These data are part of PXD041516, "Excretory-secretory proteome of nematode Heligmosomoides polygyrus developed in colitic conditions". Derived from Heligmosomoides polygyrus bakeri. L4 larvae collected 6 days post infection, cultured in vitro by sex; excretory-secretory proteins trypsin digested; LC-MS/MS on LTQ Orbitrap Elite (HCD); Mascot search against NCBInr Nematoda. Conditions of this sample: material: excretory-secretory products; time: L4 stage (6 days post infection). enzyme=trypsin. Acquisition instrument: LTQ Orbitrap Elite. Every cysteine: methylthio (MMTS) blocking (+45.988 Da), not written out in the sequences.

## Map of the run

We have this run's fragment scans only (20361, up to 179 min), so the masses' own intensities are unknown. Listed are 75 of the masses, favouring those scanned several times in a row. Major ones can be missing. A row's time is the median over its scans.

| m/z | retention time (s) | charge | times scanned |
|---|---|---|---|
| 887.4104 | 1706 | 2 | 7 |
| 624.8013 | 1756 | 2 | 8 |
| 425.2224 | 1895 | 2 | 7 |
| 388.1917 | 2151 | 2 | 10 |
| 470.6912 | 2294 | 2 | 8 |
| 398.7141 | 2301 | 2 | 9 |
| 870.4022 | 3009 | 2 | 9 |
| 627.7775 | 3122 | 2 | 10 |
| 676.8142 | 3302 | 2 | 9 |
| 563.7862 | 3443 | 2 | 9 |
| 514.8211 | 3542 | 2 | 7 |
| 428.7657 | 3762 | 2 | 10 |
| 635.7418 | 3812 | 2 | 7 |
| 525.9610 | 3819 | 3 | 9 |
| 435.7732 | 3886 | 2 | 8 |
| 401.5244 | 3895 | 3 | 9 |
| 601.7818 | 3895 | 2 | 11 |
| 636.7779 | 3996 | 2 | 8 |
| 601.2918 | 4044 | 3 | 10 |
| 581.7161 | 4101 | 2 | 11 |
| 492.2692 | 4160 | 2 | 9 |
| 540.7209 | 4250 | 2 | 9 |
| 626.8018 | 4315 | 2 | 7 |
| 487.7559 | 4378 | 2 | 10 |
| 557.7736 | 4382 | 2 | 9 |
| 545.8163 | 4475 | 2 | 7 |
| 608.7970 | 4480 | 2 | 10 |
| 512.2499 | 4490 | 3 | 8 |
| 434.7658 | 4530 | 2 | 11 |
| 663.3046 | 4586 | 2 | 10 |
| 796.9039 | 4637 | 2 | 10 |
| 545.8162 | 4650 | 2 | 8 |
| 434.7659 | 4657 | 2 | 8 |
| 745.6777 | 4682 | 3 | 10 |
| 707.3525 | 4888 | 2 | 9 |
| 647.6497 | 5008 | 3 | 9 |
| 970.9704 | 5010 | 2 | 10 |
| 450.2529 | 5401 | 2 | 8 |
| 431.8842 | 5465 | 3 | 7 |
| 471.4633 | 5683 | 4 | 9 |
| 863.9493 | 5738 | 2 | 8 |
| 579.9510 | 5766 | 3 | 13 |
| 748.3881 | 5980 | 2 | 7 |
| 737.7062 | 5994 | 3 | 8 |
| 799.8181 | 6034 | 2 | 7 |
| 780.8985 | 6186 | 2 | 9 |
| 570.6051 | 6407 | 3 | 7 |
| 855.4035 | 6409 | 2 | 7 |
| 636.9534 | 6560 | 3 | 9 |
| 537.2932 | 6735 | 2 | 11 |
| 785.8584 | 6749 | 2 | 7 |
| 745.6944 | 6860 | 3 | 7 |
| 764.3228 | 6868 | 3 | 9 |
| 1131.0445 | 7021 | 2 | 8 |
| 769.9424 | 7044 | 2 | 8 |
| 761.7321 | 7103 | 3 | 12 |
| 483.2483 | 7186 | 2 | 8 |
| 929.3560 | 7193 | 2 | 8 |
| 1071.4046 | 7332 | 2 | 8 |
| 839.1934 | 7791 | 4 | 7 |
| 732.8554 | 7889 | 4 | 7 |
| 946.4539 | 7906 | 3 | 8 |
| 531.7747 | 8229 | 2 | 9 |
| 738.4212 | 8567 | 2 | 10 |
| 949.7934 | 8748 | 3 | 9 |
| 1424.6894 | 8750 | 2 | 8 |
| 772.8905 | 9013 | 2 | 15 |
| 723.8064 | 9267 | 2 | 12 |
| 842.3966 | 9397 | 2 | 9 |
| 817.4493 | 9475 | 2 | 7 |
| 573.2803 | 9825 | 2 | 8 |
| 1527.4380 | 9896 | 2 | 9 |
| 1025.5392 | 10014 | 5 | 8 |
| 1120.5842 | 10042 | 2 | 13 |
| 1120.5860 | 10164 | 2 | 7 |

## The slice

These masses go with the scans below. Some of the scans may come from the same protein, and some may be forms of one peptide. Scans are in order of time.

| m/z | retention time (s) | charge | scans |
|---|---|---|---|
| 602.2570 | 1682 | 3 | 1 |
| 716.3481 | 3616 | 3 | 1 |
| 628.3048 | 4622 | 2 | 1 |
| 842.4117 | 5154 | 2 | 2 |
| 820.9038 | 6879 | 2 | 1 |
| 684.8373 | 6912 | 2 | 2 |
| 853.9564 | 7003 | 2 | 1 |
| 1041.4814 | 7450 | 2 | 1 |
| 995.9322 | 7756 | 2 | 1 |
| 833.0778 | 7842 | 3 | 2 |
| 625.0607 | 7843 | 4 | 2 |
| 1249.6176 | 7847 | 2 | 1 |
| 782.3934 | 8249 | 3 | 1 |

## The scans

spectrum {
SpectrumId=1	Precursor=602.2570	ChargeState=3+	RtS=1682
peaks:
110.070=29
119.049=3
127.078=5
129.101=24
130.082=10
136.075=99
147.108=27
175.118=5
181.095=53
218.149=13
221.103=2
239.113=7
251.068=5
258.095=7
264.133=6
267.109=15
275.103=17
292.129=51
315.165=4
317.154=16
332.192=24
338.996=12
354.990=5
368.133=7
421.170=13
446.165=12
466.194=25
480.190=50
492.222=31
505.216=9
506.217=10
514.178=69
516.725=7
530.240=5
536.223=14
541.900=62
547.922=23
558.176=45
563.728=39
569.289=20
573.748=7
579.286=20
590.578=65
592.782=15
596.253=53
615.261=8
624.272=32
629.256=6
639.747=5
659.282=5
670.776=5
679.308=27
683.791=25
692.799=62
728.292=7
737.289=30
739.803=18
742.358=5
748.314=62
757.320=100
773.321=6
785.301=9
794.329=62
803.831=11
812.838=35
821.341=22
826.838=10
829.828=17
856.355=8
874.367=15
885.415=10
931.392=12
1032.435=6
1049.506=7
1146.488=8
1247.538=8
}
Best match: YQEHTNTHDMTDNAK
Estimated confidence: 99%
Close rivals: none in contention
From: Endoribonuclease (HPBE_LOCUS12292, A0A183FVF8)
Peak annotations: 218.149 y2+, 332.192 y3+, 679.308 y6+, 794.329 y7+, 931.392 y8+, 466.194 y8++, 1032.435 y9+, 516.725 y9++, 1146.488 y10+, 573.748 y10++, 1247.538 y11+, 624.272 y11++, 692.799 y12++, 757.320 y13++, 505.216 y13+++, 821.341 y14++, 292.129 b2+, 421.170 b3+, 659.282 b5+, 773.321 b6+, 874.367 b7+, 506.217 b8++, 563.728 b9++, 629.256 b10++, 737.289 b12++, 829.828 b14++, 129.101 y1-H2O+, 315.165 y3-NH3+, 615.261 y11-H2O++, 683.791 y12-H2O++, 748.314 y13-H2O++, 812.838 y14-NH3++, 275.103 b2-NH3+, 856.355 b7-H2O+, 670.776 b11-H2O++, 728.292 b12-H2O++, 785.301 b13-H2O++, 264.133 a2+, 596.253 p-H2O+++, 221.103 internal HT-H2O, 239.113 internal HT, 267.109 internal EH, 110.070 H immonium, 136.075 Y immonium

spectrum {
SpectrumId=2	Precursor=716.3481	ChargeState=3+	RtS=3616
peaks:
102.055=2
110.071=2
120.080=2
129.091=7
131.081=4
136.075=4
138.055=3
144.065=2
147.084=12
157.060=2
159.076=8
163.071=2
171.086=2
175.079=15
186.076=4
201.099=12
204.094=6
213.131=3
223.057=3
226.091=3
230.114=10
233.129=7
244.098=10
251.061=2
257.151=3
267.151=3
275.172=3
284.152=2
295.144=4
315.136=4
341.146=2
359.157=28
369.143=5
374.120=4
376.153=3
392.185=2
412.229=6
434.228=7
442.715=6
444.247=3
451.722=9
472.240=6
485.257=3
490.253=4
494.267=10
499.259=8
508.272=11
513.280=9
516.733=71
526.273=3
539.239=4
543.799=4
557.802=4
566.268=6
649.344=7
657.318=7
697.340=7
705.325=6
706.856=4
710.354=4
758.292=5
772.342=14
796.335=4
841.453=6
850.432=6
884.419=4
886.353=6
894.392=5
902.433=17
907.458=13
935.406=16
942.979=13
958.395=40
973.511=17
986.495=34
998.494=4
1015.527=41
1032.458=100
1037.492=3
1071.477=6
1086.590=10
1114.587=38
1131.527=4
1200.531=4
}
Best match: SSSANTRPTIVPYDMNHQK via the M+1 peak
Estimated confidence: 99%
Close rivals: none in contention
From: a variant or close relative of Zinc metalloproteinase (HPBE_LOCUS23422, A0A183GL53)
Peak annotations: 275.172 y2+, 412.229 y3+, 526.273 y4+, 657.318 y5+, 772.342 y6+, 935.406 y7+, 1032.458 y8+, 516.733 y8++, 1131.527 y9+, 566.268 y9++, 850.432 y14++, 907.458 y15++, 942.979 y16++, 986.495 y17++, 902.433 b9+, 451.722 b9++, 1015.527 b10+, 1114.587 b11+, 557.802 b11++, 157.060 b2-H2O+, 884.419 b9-H2O+, 442.715 b9-H2O++, 998.494 b10-NH3+, 499.259 b10-H2O++, 1086.590 a11+, 131.081 internal SA-CO, 159.076 internal SA, 376.153 internal PYD, 758.292 internal PYDMNH, 110.071 H immonium, 136.075 Y immonium

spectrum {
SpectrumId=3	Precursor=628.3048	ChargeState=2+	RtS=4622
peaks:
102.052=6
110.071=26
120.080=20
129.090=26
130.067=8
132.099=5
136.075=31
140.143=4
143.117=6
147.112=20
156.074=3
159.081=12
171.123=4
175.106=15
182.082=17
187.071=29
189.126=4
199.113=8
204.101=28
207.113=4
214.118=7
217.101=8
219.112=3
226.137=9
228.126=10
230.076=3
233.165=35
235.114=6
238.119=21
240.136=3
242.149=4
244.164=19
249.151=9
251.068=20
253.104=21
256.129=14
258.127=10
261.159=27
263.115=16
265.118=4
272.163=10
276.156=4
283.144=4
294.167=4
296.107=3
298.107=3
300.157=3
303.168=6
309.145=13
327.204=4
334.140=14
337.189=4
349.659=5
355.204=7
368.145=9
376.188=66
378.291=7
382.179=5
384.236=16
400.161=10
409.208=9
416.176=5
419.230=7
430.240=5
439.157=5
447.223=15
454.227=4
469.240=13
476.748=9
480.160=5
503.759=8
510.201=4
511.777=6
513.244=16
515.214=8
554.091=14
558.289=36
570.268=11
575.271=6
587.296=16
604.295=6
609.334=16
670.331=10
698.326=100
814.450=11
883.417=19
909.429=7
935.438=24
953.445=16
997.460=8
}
Best match: HDFLGQPGTVNA
Estimated confidence: 99%
Close rivals: none in contention
From: Peptidase family M13 (HPBE_LOCUS53, A0A3P7WLY7)
Peak annotations: 204.101 y2+, 303.168 y3+, 558.289 y6+, 400.161 b3+, 513.244 b4+, 570.268 b5+, 698.326 b6+, 953.445 b9+, 187.071 y2-NH3+, 935.438 b9-H2O+, 575.271 b11-NH3++, 670.331 a6+, 238.119 internal PGT-H2O, 256.129 internal PGT, 376.188 internal DFL, 469.240 internal PGTVN, 110.071 H immonium, 120.080 F immonium

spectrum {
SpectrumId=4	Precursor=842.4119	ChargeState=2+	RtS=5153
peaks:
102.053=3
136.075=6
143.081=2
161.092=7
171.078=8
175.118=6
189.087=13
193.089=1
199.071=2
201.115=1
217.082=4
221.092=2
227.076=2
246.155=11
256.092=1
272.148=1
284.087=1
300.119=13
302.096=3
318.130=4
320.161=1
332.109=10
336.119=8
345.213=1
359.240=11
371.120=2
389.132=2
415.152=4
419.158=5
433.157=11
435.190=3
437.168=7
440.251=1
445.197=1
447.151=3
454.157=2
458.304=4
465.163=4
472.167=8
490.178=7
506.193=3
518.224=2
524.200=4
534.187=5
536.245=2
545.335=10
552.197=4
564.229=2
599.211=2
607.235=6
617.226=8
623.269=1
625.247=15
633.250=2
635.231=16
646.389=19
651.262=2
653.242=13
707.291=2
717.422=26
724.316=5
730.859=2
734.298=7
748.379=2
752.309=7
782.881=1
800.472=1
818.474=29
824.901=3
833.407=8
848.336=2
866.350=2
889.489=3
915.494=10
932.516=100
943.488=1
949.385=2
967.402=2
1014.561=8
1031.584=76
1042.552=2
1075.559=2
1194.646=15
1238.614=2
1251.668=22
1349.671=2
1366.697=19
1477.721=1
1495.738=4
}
Best match: TSEDGYVNTATSVIAR
Estimated confidence: 99%
Close rivals: none in contention
From: Peptidase family M13 (HPBE_LOCUS53, A0A3P7WLY7)
Peak annotations: 175.118 y1+, 246.155 y2+, 359.240 y3+, 458.304 y4+, 545.335 y5+, 646.389 y6+, 717.422 y7+, 818.474 y8+, 932.516 y9+, 1031.584 y10+, 1194.646 y11+, 1251.668 y12+, 1366.697 y13+, 1495.738 y14+, 748.379 y14++, 189.087 b2+, 318.130 b3+, 433.157 b4+, 490.178 b5+, 653.242 b6+, 752.309 b7+, 866.350 b8+, 967.402 b9+, 915.494 y9-NH3+, 1014.561 y10-NH3+, 1349.671 y13-NH3+, 1477.721 y14-H2O+, 782.881 y15-H2O++, 171.078 b2-H2O+, 300.119 b3-H2O+, 472.167 b5-H2O+, 635.231 b6-H2O+, 734.298 b7-H2O+, 848.336 b8-H2O+, 949.385 b9-H2O+, 161.092 a2+, 625.247 a6+, 724.316 a7+, 833.407 p-H2O++, 199.071 internal SE-H2O, 217.082 internal SE, 221.092 internal GY, 284.087 internal EDG-H2O, 302.096 internal EDG, 320.161 internal GYV, 332.109 internal SED, 336.119 internal DGY, 389.132 internal SEDG, 435.190 internal DGYV, 465.163 internal EDGY, 136.075 Y immonium

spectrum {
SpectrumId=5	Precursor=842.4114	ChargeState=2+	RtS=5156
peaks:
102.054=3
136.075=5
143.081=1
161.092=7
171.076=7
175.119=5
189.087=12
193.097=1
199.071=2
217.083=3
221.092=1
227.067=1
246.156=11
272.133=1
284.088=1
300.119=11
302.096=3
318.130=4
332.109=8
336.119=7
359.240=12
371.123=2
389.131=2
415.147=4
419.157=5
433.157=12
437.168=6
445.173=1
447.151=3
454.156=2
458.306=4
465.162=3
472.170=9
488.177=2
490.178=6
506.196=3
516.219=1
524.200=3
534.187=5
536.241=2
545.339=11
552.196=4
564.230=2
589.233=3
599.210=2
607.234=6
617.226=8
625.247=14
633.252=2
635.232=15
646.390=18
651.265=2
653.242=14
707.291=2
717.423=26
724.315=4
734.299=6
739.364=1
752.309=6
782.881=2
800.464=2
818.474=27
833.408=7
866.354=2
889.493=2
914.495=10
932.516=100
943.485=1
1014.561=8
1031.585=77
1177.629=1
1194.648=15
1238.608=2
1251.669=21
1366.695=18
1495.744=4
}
Same precursor as scan 4 and at about the same time. Recurring here: scan 4's y7+, y8+, y9+, y10+, y11+, y12+, y13+ and y14+.
Best match: TSEDGYVNTATSVIAR
Estimated confidence: 99%
Close rivals: none in contention
From: Peptidase family M13 (HPBE_LOCUS53, A0A3P7WLY7)
Peak annotations: 175.119 y1+, 246.156 y2+, 359.240 y3+, 458.306 y4+, 545.339 y5+, 646.390 y6+, 717.423 y7+, 818.474 y8+, 932.516 y9+, 1031.585 y10+, 1194.648 y11+, 1251.669 y12+, 1366.695 y13+, 1495.744 y14+, 189.087 b2+, 318.130 b3+, 433.157 b4+, 490.178 b5+, 653.242 b6+, 752.309 b7+, 866.354 b8+, 800.464 y8-H2O+, 1014.561 y10-NH3+, 1177.629 y11-NH3+, 739.364 y14-H2O++, 782.881 y15-H2O++, 171.076 b2-H2O+, 300.119 b3-H2O+, 415.147 b4-H2O+, 472.170 b5-H2O+, 635.232 b6-H2O+, 734.299 b7-H2O+, 161.092 a2+, 625.247 a6+, 724.315 a7+, 833.408 p-H2O++, 193.097 internal GY-CO, 199.071 internal SE-H2O, 217.083 internal SE, 221.092 internal GY, 284.088 internal EDG-H2O, 302.096 internal EDG, 332.109 internal SED, 336.119 internal DGY, 389.131 internal SEDG, 465.162 internal EDGY, 102.054 E immonium, 136.075 Y immonium

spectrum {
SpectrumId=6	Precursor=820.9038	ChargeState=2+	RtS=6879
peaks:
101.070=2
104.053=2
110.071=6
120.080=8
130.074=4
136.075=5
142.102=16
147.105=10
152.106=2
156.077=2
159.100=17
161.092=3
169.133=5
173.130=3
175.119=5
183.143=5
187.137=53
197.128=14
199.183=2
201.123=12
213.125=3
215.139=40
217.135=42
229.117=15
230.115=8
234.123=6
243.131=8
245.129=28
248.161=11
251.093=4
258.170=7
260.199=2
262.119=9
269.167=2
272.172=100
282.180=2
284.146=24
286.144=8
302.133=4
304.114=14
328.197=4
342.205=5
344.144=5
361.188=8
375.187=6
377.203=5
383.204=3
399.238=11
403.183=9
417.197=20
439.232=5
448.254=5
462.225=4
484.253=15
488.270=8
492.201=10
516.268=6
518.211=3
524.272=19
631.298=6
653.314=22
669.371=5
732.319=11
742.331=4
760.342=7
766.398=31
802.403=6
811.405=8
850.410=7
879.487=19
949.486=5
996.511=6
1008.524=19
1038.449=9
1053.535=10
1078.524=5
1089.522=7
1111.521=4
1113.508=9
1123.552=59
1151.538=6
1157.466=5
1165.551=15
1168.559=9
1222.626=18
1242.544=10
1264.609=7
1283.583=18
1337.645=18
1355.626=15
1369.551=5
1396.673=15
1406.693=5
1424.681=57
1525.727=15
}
Best match: ITSDVDEIIEFETK via the M+2 peak
Estimated confidence: 90%
Close rivals: none in contention
From: Neprilysin (HPBE_LOCUS16585, A0A183G4V6)
Peak annotations: 248.161 y2+, 377.203 y3+, 524.272 y4+, 653.314 y5+, 766.398 y6+, 879.487 y7+, 1008.524 y8+, 1123.552 y9+, 1222.626 y10+, 1337.645 y11+, 1424.681 y12+, 1525.727 y13+, 215.139 b2+, 417.197 b4+, 516.268 b5+, 631.298 b6+, 760.342 b7+, 197.128 b2-H2O+, 742.331 b7-H2O+, 488.270 a5+, 302.133 internal SDV, 304.114 internal TSD, 344.144 internal VDE, 403.183 internal TSDV, 120.080 F immonium

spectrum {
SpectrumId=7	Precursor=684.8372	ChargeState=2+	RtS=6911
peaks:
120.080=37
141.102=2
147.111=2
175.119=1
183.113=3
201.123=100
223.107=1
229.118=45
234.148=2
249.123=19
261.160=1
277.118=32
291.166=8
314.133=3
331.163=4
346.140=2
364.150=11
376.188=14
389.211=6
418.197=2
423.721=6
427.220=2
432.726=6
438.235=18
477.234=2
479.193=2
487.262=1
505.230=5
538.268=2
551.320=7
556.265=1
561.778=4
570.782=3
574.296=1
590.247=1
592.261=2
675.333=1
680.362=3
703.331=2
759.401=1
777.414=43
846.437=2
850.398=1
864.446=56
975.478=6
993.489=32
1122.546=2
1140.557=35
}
Best match: DIFESPEIFGSK
Estimated confidence: 99%
Close rivals: none in contention
From: Neprilysin (HPBE_LOCUS16585, A0A183G4V6)
Peak annotations: 147.111 y1+, 234.148 y2+, 291.166 y3+, 438.235 y4+, 551.320 y5+, 680.362 y6+, 777.414 y7+, 389.211 y7++, 864.446 y8+, 432.726 y8++, 993.489 y9+, 1140.557 y10+, 570.782 y10++, 229.118 b2+, 376.188 b3+, 505.230 b4+, 592.261 b5+, 759.401 y7-H2O+, 846.437 y8-H2O+, 423.721 y8-H2O++, 975.478 y9-H2O+, 1122.546 y10-H2O+, 561.778 y10-H2O++, 201.123 a2+, 477.234 a4+, 249.123 internal FE-CO, 261.160 internal IF, 277.118 internal FE, 314.133 internal ESP, 346.140 internal FES-H2O, 364.150 internal FES, 427.220 internal SPEI, 120.080 F immonium

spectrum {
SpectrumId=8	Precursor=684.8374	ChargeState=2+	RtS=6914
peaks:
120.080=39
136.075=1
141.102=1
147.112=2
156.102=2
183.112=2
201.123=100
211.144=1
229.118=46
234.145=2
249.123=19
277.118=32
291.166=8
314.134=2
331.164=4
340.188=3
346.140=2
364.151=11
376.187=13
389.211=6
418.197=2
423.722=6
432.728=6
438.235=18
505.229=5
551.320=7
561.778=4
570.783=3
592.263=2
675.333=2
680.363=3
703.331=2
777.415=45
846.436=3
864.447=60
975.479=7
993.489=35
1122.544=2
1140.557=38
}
The same precursor as scan 7 and at about the same time. The peaks in common include scan 7's y6+, y7+, y7++, y8+, y8++, y9+, y10+ and y10++.
Best match: DIFESPEIFGSK
Estimated confidence: 99%
Close rivals: none in contention
From: Neprilysin (HPBE_LOCUS16585, A0A183G4V6)
Peak annotations: 147.112 y1+, 234.145 y2+, 291.166 y3+, 438.235 y4+, 551.320 y5+, 680.363 y6+, 777.415 y7+, 389.211 y7++, 864.447 y8+, 432.728 y8++, 993.489 y9+, 1140.557 y10+, 570.783 y10++, 229.118 b2+, 376.187 b3+, 505.229 b4+, 592.263 b5+, 846.436 y8-H2O+, 423.722 y8-H2O++, 975.479 y9-H2O+, 1122.544 y10-H2O+, 561.778 y10-H2O++, 201.123 a2+, 249.123 internal FE-CO, 277.118 internal FE, 314.134 internal ESP, 340.188 internal PEI, 346.140 internal FES-H2O, 364.151 internal FES, 120.080 F immonium

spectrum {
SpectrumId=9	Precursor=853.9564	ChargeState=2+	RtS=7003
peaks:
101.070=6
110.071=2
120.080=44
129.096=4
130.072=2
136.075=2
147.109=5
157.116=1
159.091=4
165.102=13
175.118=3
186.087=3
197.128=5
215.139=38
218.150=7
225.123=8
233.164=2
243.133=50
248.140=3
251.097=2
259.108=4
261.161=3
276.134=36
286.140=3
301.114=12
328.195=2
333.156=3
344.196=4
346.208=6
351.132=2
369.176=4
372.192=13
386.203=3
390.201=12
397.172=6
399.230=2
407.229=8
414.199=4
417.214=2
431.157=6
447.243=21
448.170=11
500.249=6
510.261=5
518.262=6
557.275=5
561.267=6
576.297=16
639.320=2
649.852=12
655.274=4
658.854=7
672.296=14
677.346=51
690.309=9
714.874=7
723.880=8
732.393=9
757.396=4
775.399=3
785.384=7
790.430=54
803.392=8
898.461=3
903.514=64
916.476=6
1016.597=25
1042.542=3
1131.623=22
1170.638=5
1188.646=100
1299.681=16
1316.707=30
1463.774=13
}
Best match: ELFQGDILLTETQAK via the M+1 peak
Estimated confidence: 99%
Close rivals: none in contention
From: Zinc metalloproteinase (HPBE_LOCUS23422, A0A183GL53)
Peak annotations: 218.150 y2+, 346.208 y3+, 576.297 y5+, 677.346 y6+, 790.430 y7+, 903.514 y8+, 1016.597 y9+, 1131.623 y10+, 1188.646 y11+, 1316.707 y12+, 658.854 y12++, 1463.774 y13+, 732.393 y13++, 243.133 b2+, 390.201 b3+, 518.262 b4+, 690.309 b6+, 803.392 b7+, 916.476 b8+, 328.195 y3-H2O+, 1170.638 y11-H2O+, 1299.681 y12-NH3+, 649.852 y12-H2O++, 723.880 y13-NH3++, 225.123 b2-H2O+, 372.192 b3-H2O+, 500.249 b4-H2O+, 557.275 b5-H2O+, 672.296 b6-H2O+, 785.384 b7-H2O+, 898.461 b8-H2O+, 215.139 a2+, 775.399 a7+, 186.087 internal QG, 233.164 internal LF-CO, 248.140 internal FQ-CO, 261.161 internal LF, 276.134 internal FQ, 286.140 internal GDI, 301.114 internal QGD, 333.156 internal FQG, 414.199 internal QGDI, 101.070 Q immonium, 120.080 F immonium

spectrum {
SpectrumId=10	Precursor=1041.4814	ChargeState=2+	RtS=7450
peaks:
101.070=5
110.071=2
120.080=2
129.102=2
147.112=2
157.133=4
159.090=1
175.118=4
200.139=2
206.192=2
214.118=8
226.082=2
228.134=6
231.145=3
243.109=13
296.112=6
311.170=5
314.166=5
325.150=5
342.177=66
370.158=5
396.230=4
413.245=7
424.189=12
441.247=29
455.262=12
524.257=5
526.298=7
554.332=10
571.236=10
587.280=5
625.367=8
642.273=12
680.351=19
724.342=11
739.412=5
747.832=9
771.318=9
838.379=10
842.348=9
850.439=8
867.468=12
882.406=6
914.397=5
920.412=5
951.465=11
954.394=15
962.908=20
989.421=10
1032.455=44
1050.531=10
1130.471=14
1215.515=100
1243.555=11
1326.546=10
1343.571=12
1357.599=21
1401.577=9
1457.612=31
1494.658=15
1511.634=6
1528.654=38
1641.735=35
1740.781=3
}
Best match: VNQVLANQPEFAEAFQCK
Estimated confidence: 90%
Close rivals: none in contention
From: Neprilysin (HPBE_LOCUS16585, A0A183G4V6)
Peak annotations: 147.112 y1+, 296.112 y2+, 571.236 y4+, 642.273 y5+, 771.318 y6+, 842.348 y7+, 989.421 y8+, 1215.515 y10+, 1343.571 y11+, 1457.612 y12+, 1528.654 y13+, 1641.735 y14+, 214.118 b2+, 342.177 b3+, 441.247 b4+, 554.332 b5+, 625.367 b6+, 739.412 b7+, 867.468 b8+, 129.102 y1-H2O+, 1326.546 y11-NH3+, 1511.634 y13-NH3+, 325.150 b3-NH3+, 850.439 b8-NH3+, 200.139 internal QV-CO, 228.134 internal QV, 243.109 internal NQ, 455.262 internal NQVL, 101.070 Q immonium, 120.080 F immonium

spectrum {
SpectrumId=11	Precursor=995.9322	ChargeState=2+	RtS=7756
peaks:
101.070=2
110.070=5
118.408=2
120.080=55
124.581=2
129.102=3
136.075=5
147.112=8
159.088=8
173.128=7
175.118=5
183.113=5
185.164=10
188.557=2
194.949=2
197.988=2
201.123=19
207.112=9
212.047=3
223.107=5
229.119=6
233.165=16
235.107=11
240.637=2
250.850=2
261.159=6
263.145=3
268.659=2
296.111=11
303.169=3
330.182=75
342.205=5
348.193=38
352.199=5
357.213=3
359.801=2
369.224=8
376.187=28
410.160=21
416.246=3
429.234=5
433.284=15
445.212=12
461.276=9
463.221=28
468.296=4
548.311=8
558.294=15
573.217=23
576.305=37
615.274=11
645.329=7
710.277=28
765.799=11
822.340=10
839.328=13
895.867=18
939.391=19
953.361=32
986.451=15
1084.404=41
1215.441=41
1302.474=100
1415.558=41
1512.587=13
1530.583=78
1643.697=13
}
Best match: ISFIDLSMMNEHYNCK
Estimated confidence: 99%
Close rivals: none in contention
From: Zinc metalloproteinase (HPBE_LOCUS23422, A0A183GL53)
Peak annotations: 147.112 y1+, 296.111 y2+, 410.160 y3+, 573.217 y4+, 710.277 y5+, 839.328 y6+, 953.361 y7+, 1084.404 y8+, 1215.441 y9+, 1302.474 y10+, 1415.558 y11+, 1530.583 y12+, 765.799 y12++, 1643.697 y13+, 822.340 y13++, 895.867 y14++, 939.391 y15++, 201.123 b2+, 348.193 b3+, 461.276 b4+, 576.305 b5+, 129.102 y1-H2O+, 1512.587 y12-H2O+, 183.113 b2-H2O+, 330.182 b3-H2O+, 558.294 b5-H2O+, 173.128 a2+, 433.284 a4+, 548.311 a5+, 207.112 internal SF-CO, 229.119 internal ID, 233.165 internal FI-CO, 235.107 internal SF, 261.159 internal FI, 342.205 internal IDL, 376.187 internal FID, 429.234 internal IDLS, 463.221 internal SFID, 110.070 H immonium, 120.080 F immonium, 136.075 Y immonium

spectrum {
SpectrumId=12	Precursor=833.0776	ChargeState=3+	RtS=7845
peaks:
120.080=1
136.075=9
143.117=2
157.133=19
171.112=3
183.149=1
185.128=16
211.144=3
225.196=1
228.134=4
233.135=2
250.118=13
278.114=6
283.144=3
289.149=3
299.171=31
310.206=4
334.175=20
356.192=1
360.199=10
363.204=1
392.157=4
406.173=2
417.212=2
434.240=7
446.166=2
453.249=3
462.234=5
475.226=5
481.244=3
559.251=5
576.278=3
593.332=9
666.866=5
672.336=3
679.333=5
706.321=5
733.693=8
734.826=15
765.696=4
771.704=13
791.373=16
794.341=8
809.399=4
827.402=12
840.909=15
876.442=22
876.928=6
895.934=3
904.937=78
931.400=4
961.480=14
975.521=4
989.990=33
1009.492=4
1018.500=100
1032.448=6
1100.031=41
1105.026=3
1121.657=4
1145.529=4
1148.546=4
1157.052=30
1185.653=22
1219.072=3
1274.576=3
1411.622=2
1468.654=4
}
Best match: ALNYGGIGAVIGHEITHGFDDQGR
Estimated confidence: 99%
Close rivals: none in contention
From: Neprilysin (HPBE_LOCUS16585, A0A183G4V6)
Peak annotations: 360.199 y3+, 475.226 y4+, 794.341 y7+, 931.400 y8+, 1032.448 y9+, 1145.529 y10+, 1274.576 y11+, 1411.622 y12+, 706.321 y12++, 1468.654 y13+, 734.826 y13++, 791.373 y14++, 840.909 y15++, 904.937 y17++, 961.480 y18++, 989.990 y19++, 1018.500 y20++, 1100.031 y21++, 733.693 y21+++, 1157.052 y22++, 771.704 y22+++, 809.399 y23+++, 185.128 b2+, 299.171 b3+, 462.234 b4+, 576.278 b6+, 895.934 y17-H2O++, 1009.492 y20-H2O++, 1148.546 y22-NH3++, 559.251 b6-NH3+, 672.336 b7-NH3+, 157.133 a2+, 434.240 a4+, 827.402 p-NH3+++, 143.117 internal GI-CO, 171.112 internal GI, 228.134 internal LN, 250.118 internal NY-CO, 278.114 internal NY, 392.157 internal NYGG, 481.244 internal HEIT, 120.080 F immonium, 136.075 Y immonium

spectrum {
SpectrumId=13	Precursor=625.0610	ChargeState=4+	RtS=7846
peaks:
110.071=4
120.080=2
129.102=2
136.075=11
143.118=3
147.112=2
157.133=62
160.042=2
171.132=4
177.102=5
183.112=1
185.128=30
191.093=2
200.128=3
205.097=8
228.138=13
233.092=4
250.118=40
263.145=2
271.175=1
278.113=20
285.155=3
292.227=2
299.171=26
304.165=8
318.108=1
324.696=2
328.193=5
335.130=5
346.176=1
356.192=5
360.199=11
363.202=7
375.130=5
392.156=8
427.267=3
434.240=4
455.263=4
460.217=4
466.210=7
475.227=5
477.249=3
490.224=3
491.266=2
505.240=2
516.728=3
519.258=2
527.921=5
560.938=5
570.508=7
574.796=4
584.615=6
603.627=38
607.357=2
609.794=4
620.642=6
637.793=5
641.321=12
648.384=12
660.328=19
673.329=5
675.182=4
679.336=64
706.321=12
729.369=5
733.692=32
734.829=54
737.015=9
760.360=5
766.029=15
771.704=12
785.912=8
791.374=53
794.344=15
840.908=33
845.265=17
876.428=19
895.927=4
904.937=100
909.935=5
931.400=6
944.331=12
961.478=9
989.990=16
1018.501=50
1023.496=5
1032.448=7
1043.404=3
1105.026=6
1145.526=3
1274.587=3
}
Same neutral mass as scan 12, in a different charge state and at about the same time. Shared peaks include that scan's y14++, y15++, y17++, y18++, y19++, y20++, y21+++ and y22+++.
Best match: ALNYGGIGAVIGHEITHGFDDQGR
Estimated confidence: 99%
Close rivals: none in contention
From: Neprilysin (HPBE_LOCUS16585, A0A183G4V6)
Peak annotations: 360.199 y3+, 475.227 y4+, 794.344 y7+, 931.400 y8+, 1032.448 y9+, 516.728 y9++, 1145.526 y10+, 1274.587 y11+, 637.793 y11++, 706.321 y12++, 734.829 y13++, 490.224 y13+++, 791.374 y14++, 527.921 y14+++, 840.908 y15++, 560.938 y15+++, 876.428 y16++, 584.615 y16+++, 904.937 y17++, 603.627 y17+++, 961.478 y18++, 641.321 y18+++, 989.990 y19++, 660.328 y19+++, 1018.501 y20++, 679.336 y20+++, 733.692 y21+++, 771.704 y22+++, 185.128 b2+, 299.171 b3+, 519.258 b5+, 895.927 y17-H2O++, 157.133 a2+, 271.175 a3+, 177.102 internal GF-CO, 205.097 internal GF, 250.118 internal NY-CO, 278.113 internal NY, 285.155 internal GGIG, 392.156 internal NYGG, 110.071 H immonium, 120.080 F immonium, 136.075 Y immonium

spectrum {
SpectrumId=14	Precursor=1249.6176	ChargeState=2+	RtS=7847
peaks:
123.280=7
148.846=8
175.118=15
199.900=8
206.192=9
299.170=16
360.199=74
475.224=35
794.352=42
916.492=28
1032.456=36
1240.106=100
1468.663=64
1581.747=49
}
Best match: ALNYGGIGAVIGHEITHGFDDQGR via the M+1 peak
Estimated confidence: 90%
Close rivals: none in contention
From: Neprilysin (HPBE_LOCUS16585, A0A183G4V6)
Peak annotations: 175.118 y1+, 360.199 y3+, 475.224 y4+, 794.352 y7+, 1032.456 y9+, 1468.663 y13+, 1581.747 y14+, 299.170 b3+, 916.492 b10+, 1240.106 p-H2O++

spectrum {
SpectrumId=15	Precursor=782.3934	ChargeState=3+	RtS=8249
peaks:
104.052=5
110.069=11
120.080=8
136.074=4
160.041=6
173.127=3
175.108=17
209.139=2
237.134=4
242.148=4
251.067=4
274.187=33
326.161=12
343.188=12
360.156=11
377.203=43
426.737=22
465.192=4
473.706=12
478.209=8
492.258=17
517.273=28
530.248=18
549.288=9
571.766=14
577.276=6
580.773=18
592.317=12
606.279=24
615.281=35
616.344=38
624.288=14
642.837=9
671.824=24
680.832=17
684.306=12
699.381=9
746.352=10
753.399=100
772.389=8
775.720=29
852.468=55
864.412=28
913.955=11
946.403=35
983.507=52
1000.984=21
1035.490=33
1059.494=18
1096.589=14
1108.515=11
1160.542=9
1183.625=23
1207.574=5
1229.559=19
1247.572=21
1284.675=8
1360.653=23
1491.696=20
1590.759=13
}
Best match: WRPEDFDLTSLMVHVNEVR via the M+2 peak
Estimated confidence: 99%
Close rivals: none in contention
From: Neprilysin (HPBE_LOCUS16585, A0A183G4V6)
Peak annotations: 274.187 y2+, 517.273 y4+, 616.344 y5+, 753.399 y6+, 377.203 y6++, 852.468 y7+, 426.737 y7++, 983.507 y8+, 492.258 y8++, 1096.589 y9+, 1183.625 y10+, 592.317 y10++, 1284.675 y11+, 642.837 y11++, 699.381 y12++, 1000.984 y17++, 343.188 b2+, 684.306 b5+, 946.403 b7+, 473.706 b7++, 1059.494 b8+, 530.248 b8++, 1160.542 b9+, 580.773 b9++, 1247.572 b10+, 624.288 b10++, 1360.653 b11+, 680.832 b11++, 1491.696 b12+, 746.352 b12++, 1590.759 b13+, 864.412 b14++, 913.955 b15++, 1035.490 b17++, 326.161 b2-NH3+, 465.192 b7-NH3++, 571.766 b9-H2O++, 1229.559 b10-H2O+, 615.281 b10-H2O++, 671.824 b11-H2O++, 775.720 p-H2O+++, 209.139 internal VH-CO, 237.134 internal VH, 104.052 M immonium, 110.069 H immonium, 120.080 F immonium

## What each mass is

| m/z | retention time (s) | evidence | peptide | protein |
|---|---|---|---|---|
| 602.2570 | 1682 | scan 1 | YQEHTNTHDMTDNAK | Endoribonuclease (A0A183FVF8) |
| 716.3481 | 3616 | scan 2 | SSSANTRPTIVPYDMNHQK via the M+1 peak | a variant or close relative of Zinc metalloproteinase (A0A183GL53) |
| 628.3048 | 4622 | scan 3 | HDFLGQPGTVNA | Peptidase family M13 (A0A3P7WLY7) |
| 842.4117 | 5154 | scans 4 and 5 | TSEDGYVNTATSVIAR | Peptidase family M13 (A0A3P7WLY7) |
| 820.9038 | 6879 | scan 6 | ITSDVDEIIEFETK via the M+2 peak | Neprilysin (A0A183G4V6) |
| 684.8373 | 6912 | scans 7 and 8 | DIFESPEIFGSK | Neprilysin (A0A183G4V6) |
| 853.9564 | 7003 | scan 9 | ELFQGDILLTETQAK via the M+1 peak | Zinc metalloproteinase (A0A183GL53) |
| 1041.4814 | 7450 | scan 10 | VNQVLANQPEFAEAFQCK | Neprilysin (A0A183G4V6) |
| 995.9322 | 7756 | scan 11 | ISFIDLSMMNEHYNCK | Zinc metalloproteinase (A0A183GL53) |
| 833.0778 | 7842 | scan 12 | ALNYGGIGAVIGHEITHGFDDQGR | Neprilysin (A0A183G4V6) |
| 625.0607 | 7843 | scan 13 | ALNYGGIGAVIGHEITHGFDDQGR | Neprilysin (A0A183G4V6) |
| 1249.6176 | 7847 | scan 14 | ALNYGGIGAVIGHEITHGFDDQGR via the M+1 peak | Neprilysin (A0A183G4V6) |
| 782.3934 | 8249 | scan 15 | WRPEDFDLTSLMVHVNEVR via the M+2 peak | Neprilysin (A0A183G4V6) |

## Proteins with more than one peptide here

- Scans 2, 9 and 11: 3 peptides of Zinc metalloproteinase (HPBE_LOCUS23422, A0A183GL53) or of its close relatives.
- Scans 3, 4 and 5: 2 peptides of Peptidase family M13 (HPBE_LOCUS53, A0A3P7WLY7). These scans cover residues 22-37 and 308-319 of its 546 residues.
- Scans 6, 7, 8, 10, 12, 13, 14 and 15: 5 peptides of Neprilysin (HPBE_LOCUS16585, A0A183G4V6). These scans cover residues 46-57, 101-119, 195-208, 507-530 and 654-671 of its 685 residues.